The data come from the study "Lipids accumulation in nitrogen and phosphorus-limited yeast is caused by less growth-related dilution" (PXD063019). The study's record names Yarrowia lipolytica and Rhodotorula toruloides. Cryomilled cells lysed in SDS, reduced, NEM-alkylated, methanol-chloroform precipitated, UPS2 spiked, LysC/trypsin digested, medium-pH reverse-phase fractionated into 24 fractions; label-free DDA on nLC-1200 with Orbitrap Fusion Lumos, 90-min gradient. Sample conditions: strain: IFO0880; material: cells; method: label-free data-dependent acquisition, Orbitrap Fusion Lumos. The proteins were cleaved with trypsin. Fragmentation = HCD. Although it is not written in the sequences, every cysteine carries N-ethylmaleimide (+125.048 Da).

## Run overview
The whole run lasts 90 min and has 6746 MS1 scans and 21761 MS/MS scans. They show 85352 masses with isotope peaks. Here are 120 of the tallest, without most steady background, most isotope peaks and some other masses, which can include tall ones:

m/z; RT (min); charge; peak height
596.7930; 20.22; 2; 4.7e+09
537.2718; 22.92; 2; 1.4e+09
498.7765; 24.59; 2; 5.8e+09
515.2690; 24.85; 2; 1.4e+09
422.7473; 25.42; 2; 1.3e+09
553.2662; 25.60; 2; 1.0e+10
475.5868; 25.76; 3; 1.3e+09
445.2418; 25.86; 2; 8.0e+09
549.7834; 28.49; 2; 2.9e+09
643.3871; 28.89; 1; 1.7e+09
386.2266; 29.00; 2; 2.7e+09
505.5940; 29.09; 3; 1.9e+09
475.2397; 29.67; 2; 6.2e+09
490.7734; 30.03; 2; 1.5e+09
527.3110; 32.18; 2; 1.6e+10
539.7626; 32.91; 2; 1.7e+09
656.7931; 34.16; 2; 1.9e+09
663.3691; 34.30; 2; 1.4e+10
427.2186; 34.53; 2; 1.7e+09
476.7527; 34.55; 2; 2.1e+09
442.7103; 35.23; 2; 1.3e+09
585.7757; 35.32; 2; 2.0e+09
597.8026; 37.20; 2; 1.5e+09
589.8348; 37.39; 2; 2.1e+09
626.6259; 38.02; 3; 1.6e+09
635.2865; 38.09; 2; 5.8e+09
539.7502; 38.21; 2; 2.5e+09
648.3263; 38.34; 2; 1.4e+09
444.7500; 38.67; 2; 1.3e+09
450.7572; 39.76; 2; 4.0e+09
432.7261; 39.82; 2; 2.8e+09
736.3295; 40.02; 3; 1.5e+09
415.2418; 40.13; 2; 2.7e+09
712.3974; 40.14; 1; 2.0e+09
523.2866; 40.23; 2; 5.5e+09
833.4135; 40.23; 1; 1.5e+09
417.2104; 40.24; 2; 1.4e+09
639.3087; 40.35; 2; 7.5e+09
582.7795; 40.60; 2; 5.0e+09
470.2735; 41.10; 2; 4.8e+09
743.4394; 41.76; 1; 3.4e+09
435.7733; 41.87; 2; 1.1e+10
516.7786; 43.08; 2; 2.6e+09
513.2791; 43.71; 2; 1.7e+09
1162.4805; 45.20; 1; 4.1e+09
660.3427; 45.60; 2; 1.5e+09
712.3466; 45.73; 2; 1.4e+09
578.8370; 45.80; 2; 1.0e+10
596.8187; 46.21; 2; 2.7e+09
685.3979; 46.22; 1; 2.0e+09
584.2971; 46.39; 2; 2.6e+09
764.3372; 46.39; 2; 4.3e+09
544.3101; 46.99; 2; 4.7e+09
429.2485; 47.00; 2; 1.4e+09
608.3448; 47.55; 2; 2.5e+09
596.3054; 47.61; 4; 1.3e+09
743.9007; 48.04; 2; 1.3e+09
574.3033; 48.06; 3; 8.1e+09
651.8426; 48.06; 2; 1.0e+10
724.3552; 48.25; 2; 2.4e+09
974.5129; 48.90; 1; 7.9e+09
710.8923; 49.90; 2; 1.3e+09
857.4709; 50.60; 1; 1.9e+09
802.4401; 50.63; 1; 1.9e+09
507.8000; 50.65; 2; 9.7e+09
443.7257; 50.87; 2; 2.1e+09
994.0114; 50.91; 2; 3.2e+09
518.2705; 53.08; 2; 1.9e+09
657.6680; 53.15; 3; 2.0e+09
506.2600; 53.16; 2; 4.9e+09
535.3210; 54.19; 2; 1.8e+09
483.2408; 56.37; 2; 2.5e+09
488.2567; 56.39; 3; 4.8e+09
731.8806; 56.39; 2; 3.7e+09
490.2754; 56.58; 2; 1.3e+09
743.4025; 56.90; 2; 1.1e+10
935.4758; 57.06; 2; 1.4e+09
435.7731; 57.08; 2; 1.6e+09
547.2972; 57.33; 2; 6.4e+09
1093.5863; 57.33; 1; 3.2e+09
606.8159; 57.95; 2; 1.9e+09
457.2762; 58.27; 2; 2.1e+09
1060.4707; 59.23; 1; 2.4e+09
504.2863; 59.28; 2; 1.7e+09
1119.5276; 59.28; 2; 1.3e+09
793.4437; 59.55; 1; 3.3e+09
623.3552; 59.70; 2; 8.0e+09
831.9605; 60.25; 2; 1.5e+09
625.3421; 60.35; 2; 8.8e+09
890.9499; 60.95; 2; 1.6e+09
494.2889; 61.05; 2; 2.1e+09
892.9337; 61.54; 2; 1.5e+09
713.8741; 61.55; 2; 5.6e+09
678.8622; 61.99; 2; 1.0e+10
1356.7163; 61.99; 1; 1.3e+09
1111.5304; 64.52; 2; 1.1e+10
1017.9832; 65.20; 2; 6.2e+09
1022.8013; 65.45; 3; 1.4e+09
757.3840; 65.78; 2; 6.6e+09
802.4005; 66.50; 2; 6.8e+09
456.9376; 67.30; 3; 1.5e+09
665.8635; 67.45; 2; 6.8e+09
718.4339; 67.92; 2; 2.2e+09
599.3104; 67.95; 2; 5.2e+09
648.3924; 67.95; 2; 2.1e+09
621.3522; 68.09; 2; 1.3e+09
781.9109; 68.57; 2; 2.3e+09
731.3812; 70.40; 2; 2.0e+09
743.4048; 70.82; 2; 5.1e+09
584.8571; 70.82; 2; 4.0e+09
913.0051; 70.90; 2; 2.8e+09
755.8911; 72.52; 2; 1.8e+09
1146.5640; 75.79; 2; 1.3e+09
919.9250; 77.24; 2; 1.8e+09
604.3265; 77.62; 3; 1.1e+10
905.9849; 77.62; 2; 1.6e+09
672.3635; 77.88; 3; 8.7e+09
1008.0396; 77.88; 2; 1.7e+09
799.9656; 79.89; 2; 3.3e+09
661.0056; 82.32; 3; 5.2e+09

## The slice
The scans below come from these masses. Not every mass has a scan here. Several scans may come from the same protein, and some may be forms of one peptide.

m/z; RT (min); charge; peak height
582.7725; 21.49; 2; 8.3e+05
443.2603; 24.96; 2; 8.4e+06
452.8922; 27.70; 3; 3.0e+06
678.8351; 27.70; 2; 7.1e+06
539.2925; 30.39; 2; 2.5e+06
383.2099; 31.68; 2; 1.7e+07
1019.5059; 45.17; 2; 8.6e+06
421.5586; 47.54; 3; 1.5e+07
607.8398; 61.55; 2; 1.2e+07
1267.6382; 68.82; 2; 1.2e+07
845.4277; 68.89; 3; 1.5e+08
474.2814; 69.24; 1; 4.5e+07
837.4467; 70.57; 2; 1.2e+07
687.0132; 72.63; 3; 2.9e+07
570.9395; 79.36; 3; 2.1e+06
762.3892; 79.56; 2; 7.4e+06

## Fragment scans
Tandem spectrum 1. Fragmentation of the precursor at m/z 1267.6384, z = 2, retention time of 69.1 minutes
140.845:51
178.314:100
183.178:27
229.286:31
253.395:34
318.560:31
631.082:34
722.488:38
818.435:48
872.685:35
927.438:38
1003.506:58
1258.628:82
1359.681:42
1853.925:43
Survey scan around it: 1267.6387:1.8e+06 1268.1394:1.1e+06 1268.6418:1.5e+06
Peak assignments:
1003.51	y9+
1359.68	y13+
1853.93	y18+
927.44	y18++
818.44	b7+
1258.63	precursor-H2O++
Top candidate: IPEELVHASAQGLADSLTPEETAR
ID confidence: low
From: Malic enzyme (AAT19DRAFT_12761, A0A2T0ACK8), if the peptide is right

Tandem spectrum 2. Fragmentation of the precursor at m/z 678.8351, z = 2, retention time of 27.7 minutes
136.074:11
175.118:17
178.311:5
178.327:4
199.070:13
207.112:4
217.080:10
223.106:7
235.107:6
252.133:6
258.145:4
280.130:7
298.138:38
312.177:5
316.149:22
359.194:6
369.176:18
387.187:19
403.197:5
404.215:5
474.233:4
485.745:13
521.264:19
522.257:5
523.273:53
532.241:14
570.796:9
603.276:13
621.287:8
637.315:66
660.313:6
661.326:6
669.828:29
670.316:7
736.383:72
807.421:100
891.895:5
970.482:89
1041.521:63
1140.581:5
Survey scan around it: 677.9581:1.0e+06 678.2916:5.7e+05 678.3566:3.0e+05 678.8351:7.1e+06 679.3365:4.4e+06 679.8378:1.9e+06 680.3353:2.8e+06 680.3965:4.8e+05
Peak assignments:
175.12	y1+
312.18	y2+
523.27	y4+
637.32	y5+
736.38	y6+
807.42	y7+
404.22	y7++
970.48	y8+
485.75	y8++
1041.52	y9+
521.26	y9++
1140.58	y10+
570.80	y10++
217.08	b2+
316.15	b3+
387.19	b4+
621.29	b6+
199.07	b2-H2O+
298.14	b3-H2O+
369.18	b4-H2O+
532.24	b5-H2O+
603.28	b6-H2O+
359.19	a4+
669.83	precursor-H2O++
670.32	precursor-NH3++
207.11	AY-CO internal
235.11	AY internal
258.15	SVA internal
136.07	immonium Y
Top candidate: ESVAYAVNPNHR
ID confidence: high
From: Phospholipase (AAT19DRAFT_16814, A0A2T0A4I3)

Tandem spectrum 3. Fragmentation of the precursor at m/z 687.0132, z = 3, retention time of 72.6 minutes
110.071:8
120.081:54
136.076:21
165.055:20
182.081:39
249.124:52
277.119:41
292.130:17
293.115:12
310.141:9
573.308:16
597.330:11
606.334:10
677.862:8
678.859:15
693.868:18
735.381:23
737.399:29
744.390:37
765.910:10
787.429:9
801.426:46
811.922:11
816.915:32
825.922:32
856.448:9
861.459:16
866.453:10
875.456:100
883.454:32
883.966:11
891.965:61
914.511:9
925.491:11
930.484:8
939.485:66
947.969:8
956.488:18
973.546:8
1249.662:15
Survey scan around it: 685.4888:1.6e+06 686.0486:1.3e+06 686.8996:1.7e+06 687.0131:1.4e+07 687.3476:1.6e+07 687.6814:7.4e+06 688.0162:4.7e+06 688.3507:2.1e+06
Peak assignments:
182.08	y1+
310.14	y2+
856.45	y14++
891.97	y15++
956.49	y16++
277.12	b2+
1249.66	b11+
693.87	b12++
744.39	b13++
825.92	b14++
875.46	b15++
939.49	b16++
292.13	y2-H2O+
293.12	y2-NH3+
883.45	y15-NH3++
947.97	y16-NH3++
735.38	b13-H2O++
816.92	b14-H2O++
866.45	b15-H2O++
930.48	b16-H2O++
249.12	a2+
110.07	immonium H
120.08	immonium F
136.08	immonium Y
Top candidate: FEASSRPLTLFHTYVQY
ID confidence: high
From: Signal recognition particle subunit SRP68 (Rt10032_c11g4476, A0A511KJC6)

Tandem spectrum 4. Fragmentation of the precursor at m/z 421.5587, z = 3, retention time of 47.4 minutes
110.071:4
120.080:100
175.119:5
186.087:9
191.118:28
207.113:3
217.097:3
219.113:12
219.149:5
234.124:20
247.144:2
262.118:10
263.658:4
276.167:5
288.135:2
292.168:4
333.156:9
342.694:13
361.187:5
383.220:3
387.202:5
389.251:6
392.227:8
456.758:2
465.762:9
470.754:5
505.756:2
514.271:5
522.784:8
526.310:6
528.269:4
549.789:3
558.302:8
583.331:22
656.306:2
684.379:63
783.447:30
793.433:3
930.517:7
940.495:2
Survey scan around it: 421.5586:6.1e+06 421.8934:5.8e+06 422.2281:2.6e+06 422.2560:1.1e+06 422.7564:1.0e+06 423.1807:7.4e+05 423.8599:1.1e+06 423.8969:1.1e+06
Peak assignments:
175.12	y1+
276.17	y2+
389.25	y3+
526.31	y4+
263.66	y4++
583.33	y5+
292.17	y5++
684.38	y6+
342.69	y6++
783.45	y7+
392.23	y7++
930.52	y8+
465.76	y8++
522.78	y9++
558.30	y10++
219.11	b2+
333.16	b3+
383.22	y7-H2O++
456.76	y8-H2O++
514.27	y9-NH3++
549.79	y10-NH3++
191.12	a2+
186.09	AN internal
219.15	FV-CO internal
234.12	NF-CO internal
247.14	FV internal
262.12	NF internal
361.19	NFV internal
110.07	immonium H
120.08	immonium F
Top candidate: FANFVTGHITR
ID confidence: high
From: RNA polymerase II transcription factor B subunit 2 (Rt10032_c20g6361, A0A511KS52)

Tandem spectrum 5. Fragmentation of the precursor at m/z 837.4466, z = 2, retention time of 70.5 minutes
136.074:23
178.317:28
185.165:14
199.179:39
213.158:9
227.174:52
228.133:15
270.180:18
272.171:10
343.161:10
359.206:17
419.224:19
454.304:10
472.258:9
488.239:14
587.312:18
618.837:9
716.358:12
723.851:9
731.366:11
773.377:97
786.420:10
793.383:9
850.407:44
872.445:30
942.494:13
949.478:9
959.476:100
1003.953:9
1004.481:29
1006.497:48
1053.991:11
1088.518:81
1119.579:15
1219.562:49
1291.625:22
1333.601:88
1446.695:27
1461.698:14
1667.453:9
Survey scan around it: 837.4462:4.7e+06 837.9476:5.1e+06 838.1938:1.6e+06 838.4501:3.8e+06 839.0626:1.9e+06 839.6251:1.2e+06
Peak assignments:
419.22	y4+
793.38	y8+
850.41	y9+
949.48	y10+
1006.50	y11+
1119.58	y12+
1291.63	y14+
731.37	y16++
213.16	b2+
270.18	b3+
942.49	y11-CH4SO+
185.17	a2+
228.13	GLG internal
343.16	GLGD internal
Top candidate: VLGLGDLGVGGM(ox)GISQGK
ID confidence: high
From: Malic enzyme (AAT19DRAFT_12761, A0A2T0ACK8)
Probably mixed in: LLINMESVGEVESPR (2+), giving b2+ 227.17, y2+ 272.17, b4+ 454.30, y5+ 587.31, y6+ 716.36, y7+ 773.38, y8+ 872.45, y9+ 959.48, y10+ 1088.52, y11+ 1219.56, y12+ 1333.60

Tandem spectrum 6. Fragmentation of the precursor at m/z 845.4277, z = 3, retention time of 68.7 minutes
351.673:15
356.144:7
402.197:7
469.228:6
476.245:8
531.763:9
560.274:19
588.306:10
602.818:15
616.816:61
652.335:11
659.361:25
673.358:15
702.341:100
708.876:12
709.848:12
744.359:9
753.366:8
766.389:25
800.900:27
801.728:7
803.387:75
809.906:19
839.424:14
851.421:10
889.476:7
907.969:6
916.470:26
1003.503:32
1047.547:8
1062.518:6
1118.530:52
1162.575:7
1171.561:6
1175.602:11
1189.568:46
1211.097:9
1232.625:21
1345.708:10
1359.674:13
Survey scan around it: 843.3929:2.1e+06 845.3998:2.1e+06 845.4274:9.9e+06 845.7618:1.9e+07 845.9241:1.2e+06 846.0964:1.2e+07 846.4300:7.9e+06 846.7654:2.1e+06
Peak assignments:
476.25	y4+
702.34	y6+
351.67	y6++
803.39	y7+
402.20	y7++
916.47	y8+
1003.50	y9+
1118.53	y10+
1189.57	y11+
1359.67	y13+
1162.58	y22++
1211.10	y23++
469.23	b4+
889.48	b8+
1047.55	b10+
1175.60	b11+
588.31	b11++
1232.63	b12+
616.82	b12++
1345.71	b13+
673.36	b13++
708.88	b14++
766.39	b15++
809.91	b16++
1171.56	y11-H2O+
800.90	b16-H2O++
907.97	b18-H2O++
839.42	precursor-H2O+++
356.14	PEE internal
Top candidate: IPEELVHASAQGLADSLTPEETAR
ID confidence: high
From: Malic enzyme (AAT19DRAFT_12761, A0A2T0ACK8)

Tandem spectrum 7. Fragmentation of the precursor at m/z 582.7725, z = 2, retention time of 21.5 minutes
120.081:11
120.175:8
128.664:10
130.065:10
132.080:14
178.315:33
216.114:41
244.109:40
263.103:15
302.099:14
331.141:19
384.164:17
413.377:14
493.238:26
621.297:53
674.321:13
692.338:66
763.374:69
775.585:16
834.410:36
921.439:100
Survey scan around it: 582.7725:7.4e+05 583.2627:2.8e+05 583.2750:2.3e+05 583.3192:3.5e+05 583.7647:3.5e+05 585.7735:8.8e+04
Peak assignments:
493.24	y5+
621.30	y6+
692.34	y7+
763.37	y8+
834.41	y9+
921.44	y10+
244.11	b2+
331.14	b3+
674.32	y7-H2O+
384.16	b4-H2O+
216.11	a2+
Top candidate: GWSAAAQSSSGR
ID confidence: high
From: BY PROTMAP: gi|472587960|gb|EMS25456.1| homeobox protein YOX1/YHP1 [Rhodosporidium toruloides NP11] gi|647401537|emb|CDR47852.1| RHTO0S15e02740g1_1 [Rhodosporidium toruloides] (FGENESH: predicted gene_7.421, A0A0K3CI40)

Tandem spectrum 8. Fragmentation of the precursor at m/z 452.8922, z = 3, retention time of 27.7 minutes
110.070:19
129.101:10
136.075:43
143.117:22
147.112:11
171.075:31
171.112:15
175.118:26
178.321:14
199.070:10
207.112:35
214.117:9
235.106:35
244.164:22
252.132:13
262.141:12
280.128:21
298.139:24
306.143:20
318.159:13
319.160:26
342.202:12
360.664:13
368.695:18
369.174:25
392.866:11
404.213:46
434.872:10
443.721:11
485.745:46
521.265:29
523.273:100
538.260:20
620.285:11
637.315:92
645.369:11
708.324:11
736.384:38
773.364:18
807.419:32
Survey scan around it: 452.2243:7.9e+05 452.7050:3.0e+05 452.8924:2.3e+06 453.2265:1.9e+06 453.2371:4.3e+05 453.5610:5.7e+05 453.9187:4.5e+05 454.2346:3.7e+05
Same neutral mass as scan 2, at another charge and at about the same time. The peaks in common include that scan's y1+, y4+, y5+, y6+, y7+, y7++, y8++ and y9++.
Peak assignments:
175.12	y1+
523.27	y4+
262.14	y4++
637.32	y5+
319.16	y5++
736.38	y6+
368.70	y6++
807.42	y7+
404.21	y7++
485.75	y8++
521.27	y9++
620.29	y5-NH3+
199.07	b2-H2O+
298.14	b3-H2O+
369.17	b4-H2O+
143.12	VA-CO internal
171.11	VA internal
207.11	AY-CO internal
214.12	VN internal
235.11	AY internal
306.14	AYA internal
110.07	immonium H
136.08	immonium Y
Top candidate: ESVAYAVNPNHR
ID confidence: high
From: Phospholipase (AAT19DRAFT_16814, A0A2T0A4I3)

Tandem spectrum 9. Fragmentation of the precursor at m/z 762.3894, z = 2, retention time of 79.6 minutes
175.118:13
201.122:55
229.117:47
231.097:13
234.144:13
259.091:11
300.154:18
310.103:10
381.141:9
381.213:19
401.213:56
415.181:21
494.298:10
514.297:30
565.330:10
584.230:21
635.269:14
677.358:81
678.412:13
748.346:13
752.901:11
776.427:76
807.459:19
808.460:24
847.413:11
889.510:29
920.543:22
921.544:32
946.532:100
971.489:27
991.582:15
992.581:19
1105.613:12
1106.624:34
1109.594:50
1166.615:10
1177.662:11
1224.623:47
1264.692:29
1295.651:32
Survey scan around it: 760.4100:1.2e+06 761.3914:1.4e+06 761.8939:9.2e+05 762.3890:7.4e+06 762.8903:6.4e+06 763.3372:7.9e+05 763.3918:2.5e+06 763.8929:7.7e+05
Peak assignments:
175.12	y1+
401.21	y3+
514.30	y4+
677.36	y5+
776.43	y6+
889.51	y7+
946.53	y8+
1109.59	y9+
1224.62	y10+
1295.65	y11+
229.12	b2+
300.15	b3+
415.18	b4+
635.27	b6+
748.35	b7+
847.41	b8+
201.12	a2+
Top candidate: DLADYGLVYLPER
ID confidence: high
From: RNA polymerase II transcription factor B subunit 2 (Rt10032_c20g6361, A0A511KS52)
Probably mixed in: EESANALELAIFSK (2+), giving y2+ 234.14, b2+ 259.09, y3+ 381.21, y4+ 494.30, y5+ 565.33, y6+ 678.41, y7+ 807.46, y8+ 920.54, y9+ 991.58, y10+ 1105.61

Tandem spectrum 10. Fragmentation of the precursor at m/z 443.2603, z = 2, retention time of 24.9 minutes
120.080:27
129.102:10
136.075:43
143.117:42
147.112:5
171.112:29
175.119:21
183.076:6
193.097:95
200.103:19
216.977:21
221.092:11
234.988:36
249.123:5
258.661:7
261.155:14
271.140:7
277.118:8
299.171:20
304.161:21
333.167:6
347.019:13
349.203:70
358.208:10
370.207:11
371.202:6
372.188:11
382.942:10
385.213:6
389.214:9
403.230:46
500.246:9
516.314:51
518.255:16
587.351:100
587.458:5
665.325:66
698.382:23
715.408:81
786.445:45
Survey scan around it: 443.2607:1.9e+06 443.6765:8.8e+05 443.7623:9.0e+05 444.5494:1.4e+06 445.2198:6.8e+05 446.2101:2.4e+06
Peak assignments:
175.12	y1+
304.16	y2+
403.23	y3+
516.31	y4+
258.66	y4++
587.35	y5+
715.41	y6+
358.21	y6++
786.45	y7+
171.11	b2+
299.17	b3+
370.21	b4+
698.38	y6-NH3+
349.20	y6-H2O++
143.12	a2+
200.10	AQ internal
271.14	AQA internal
Top candidate: VAQAIVER
ID confidence: high
From: Phospholipase (AAT19DRAFT_16814, A0A2T0A4I3)

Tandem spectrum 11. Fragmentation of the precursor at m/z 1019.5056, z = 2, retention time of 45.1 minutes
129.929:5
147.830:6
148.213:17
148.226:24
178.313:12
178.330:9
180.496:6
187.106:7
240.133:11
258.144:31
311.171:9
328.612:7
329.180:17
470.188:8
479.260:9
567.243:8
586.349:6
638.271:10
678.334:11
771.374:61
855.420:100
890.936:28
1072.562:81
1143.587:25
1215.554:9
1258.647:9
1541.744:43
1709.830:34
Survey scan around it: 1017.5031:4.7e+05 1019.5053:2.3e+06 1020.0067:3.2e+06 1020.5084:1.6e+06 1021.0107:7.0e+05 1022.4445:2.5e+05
Peak assignments:
678.33	y7+
1072.56	y11+
1143.59	y12+
1541.74	y16+
771.37	y16++
1709.83	y18+
855.42	y18++
890.94	y19++
187.11	b2+
258.14	b3+
329.18	b4+
240.13	b3-H2O+
311.17	b4-H2O+
479.26	b6-H2O+
470.19	PDADA internal
567.24	PAPDAD internal
Top candidate: SVAAPAPDADAPPSLASQSASK
ID confidence: fairly high
From: Rab-GTPase-TBC domain-domain containing protein (AAT19DRAFT_8961, A0A2T0AIR4)

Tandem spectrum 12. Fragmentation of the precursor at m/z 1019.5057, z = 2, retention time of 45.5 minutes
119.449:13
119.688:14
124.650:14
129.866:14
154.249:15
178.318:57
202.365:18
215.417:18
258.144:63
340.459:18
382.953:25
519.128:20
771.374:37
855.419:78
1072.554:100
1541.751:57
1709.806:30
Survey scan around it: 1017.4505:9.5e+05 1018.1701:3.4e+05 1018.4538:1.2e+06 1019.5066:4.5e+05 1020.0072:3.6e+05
The same precursor as scan 11 and at about the same time. Recurring here: scan 11's b3+, y11+, y16+, y16++, y18+ and y18++.
Peak assignments:
1072.55	y11+
1541.75	y16+
771.37	y16++
1709.81	y18+
855.42	y18++
258.14	b3+
Top candidate: SVAAPAPDADAPPSLASQSASK
ID confidence: low
From: Rab-GTPase-TBC domain-domain containing protein (AAT19DRAFT_8961, A0A2T0AIR4), if the peptide is right

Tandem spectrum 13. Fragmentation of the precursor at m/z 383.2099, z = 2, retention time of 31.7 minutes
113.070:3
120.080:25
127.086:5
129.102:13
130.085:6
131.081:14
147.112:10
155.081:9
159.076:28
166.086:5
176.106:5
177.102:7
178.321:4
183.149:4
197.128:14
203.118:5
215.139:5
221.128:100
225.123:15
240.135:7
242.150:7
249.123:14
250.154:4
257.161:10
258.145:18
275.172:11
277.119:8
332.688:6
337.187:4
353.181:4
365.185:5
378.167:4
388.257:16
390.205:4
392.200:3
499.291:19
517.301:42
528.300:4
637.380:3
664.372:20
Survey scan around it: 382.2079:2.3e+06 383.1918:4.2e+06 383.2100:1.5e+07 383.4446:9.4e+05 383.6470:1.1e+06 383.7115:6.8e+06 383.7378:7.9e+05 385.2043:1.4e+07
Peak assignments:
147.11	y1+
388.26	y4+
517.30	y5+
664.37	y6+
332.69	y6++
249.12	b2+
378.17	b3+
129.10	y1-H2O+
130.09	y1-NH3+
499.29	y5-H2O+
221.13	a2+
242.15	AAV internal
277.12	FE internal
120.08	immonium F
Top candidate: TFEAAVK
ID confidence: low
From: Uncharacterized protein (YALI1_F37916g, A0A1D8NQK3, Yarrowia lipolytica), if the peptide is right

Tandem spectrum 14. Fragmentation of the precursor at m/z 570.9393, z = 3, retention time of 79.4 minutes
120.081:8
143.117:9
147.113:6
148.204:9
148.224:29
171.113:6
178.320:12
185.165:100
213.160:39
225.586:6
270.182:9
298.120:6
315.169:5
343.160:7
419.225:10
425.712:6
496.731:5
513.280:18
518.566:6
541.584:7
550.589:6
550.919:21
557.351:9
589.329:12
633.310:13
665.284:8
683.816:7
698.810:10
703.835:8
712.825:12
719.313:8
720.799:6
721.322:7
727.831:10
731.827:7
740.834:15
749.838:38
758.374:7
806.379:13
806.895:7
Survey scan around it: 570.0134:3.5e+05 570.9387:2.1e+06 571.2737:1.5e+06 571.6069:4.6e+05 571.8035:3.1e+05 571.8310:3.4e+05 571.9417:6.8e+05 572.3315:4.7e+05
Peak assignments:
147.11	y1+
419.23	y4+
589.33	y6+
749.84	y16++
806.38	y17++
213.16	b2+
270.18	b3+
721.32	b7+
315.17	y3-NH3+
740.83	y16-H2O++
185.17	a2+
143.12	LG-CO internal
171.11	LG internal
Top candidate: VLGLGDLGVGGMGISQGK, carrying an iron(III) ion in place of three protons (+52.911 Da) at an undetermined site
ID confidence: low
From: Malic enzyme (AAT19DRAFT_12761, A0A2T0ACK8), if the peptide is right

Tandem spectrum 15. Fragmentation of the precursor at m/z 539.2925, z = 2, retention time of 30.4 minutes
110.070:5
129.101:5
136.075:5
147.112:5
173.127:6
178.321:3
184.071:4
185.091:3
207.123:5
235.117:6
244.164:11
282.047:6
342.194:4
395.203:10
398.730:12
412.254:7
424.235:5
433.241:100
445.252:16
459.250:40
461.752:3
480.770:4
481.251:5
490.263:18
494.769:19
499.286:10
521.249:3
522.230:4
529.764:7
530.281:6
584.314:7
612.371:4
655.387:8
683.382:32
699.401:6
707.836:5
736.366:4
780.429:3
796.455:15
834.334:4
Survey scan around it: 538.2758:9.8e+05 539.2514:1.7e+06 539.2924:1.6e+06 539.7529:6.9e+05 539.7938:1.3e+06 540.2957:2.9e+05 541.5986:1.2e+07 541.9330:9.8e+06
Peak assignments: none made
Top candidate: unassigned

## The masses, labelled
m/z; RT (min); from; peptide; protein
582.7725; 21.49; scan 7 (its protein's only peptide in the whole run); GWSAAAQSSSGR; BY PROTMAP: gi|472587960|gb|EMS25456.1| homeobox protein YOX1/YHP1 [Rhodosporidium toruloides NP11] gi|647401537|emb|CDR47852.1| RHTO0S15e02740g1_1 [Rhodosporidium toruloides] (A0A0K3CI40) (rests on one peptide)
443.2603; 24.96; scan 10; VAQAIVER; Phospholipase (A0A2T0A4I3)
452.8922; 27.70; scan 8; ESVAYAVNPNHR; Phospholipase (A0A2T0A4I3)
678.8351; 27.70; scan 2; ESVAYAVNPNHR; Phospholipase (A0A2T0A4I3)
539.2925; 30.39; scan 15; not assigned; -
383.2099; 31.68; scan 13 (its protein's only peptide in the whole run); TFEAAVK (only a guess); Uncharacterized protein (A0A1D8NQK3), if the peptide is right (rests on one peptide)
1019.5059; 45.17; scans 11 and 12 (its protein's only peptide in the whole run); SVAAPAPDADAPPSLASQSASK; Rab-GTPase-TBC domain-domain containing protein (A0A2T0AIR4) (rests on one peptide)
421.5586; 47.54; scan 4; FANFVTGHITR; RNA polymerase II transcription factor B subunit 2 (A0A511KS52)
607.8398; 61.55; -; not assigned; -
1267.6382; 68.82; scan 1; IPEELVHASAQGLADSLTPEETAR (uncertain); Malic enzyme (A0A2T0ACK8), if the peptide is right
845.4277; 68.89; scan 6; IPEELVHASAQGLADSLTPEETAR; Malic enzyme (A0A2T0ACK8)
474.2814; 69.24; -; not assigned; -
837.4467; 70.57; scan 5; VLGLGDLGVGGM(ox)GISQGK; Malic enzyme (A0A2T0ACK8)
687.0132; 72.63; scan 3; FEASSRPLTLFHTYVQY; Signal recognition particle subunit SRP68 (A0A511KJC6)
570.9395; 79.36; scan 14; VLGLGDLGVGGMGISQGK + an iron(III) ion in place of three protons (+52.911 Da) (site open) (only a guess); Malic enzyme (A0A2T0ACK8), if the peptide is right
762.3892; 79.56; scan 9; DLADYGLVYLPER; RNA polymerase II transcription factor B subunit 2 (A0A511KS52)

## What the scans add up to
- Scans 2, 8 and 10: 2 peptides of Phospholipase (AAT19DRAFT_16814, A0A2T0A4I3). These scans cover residues 24-35 and 415-422 of its 851 residues.
- Scans 4 and 9: 2 peptides of RNA polymerase II transcription factor B subunit 2 (Rt10032_c20g6361, A0A511KS52). These scans cover residues 278-290 and 355-365 of its 496 residues.
- Scans 5 and 6: 2 peptides of Malic enzyme (AAT19DRAFT_12761, A0A2T0ACK8). These scans cover residues 139-156 and 479-502 of its 566 residues. Scans 1 and 14 may belong here too.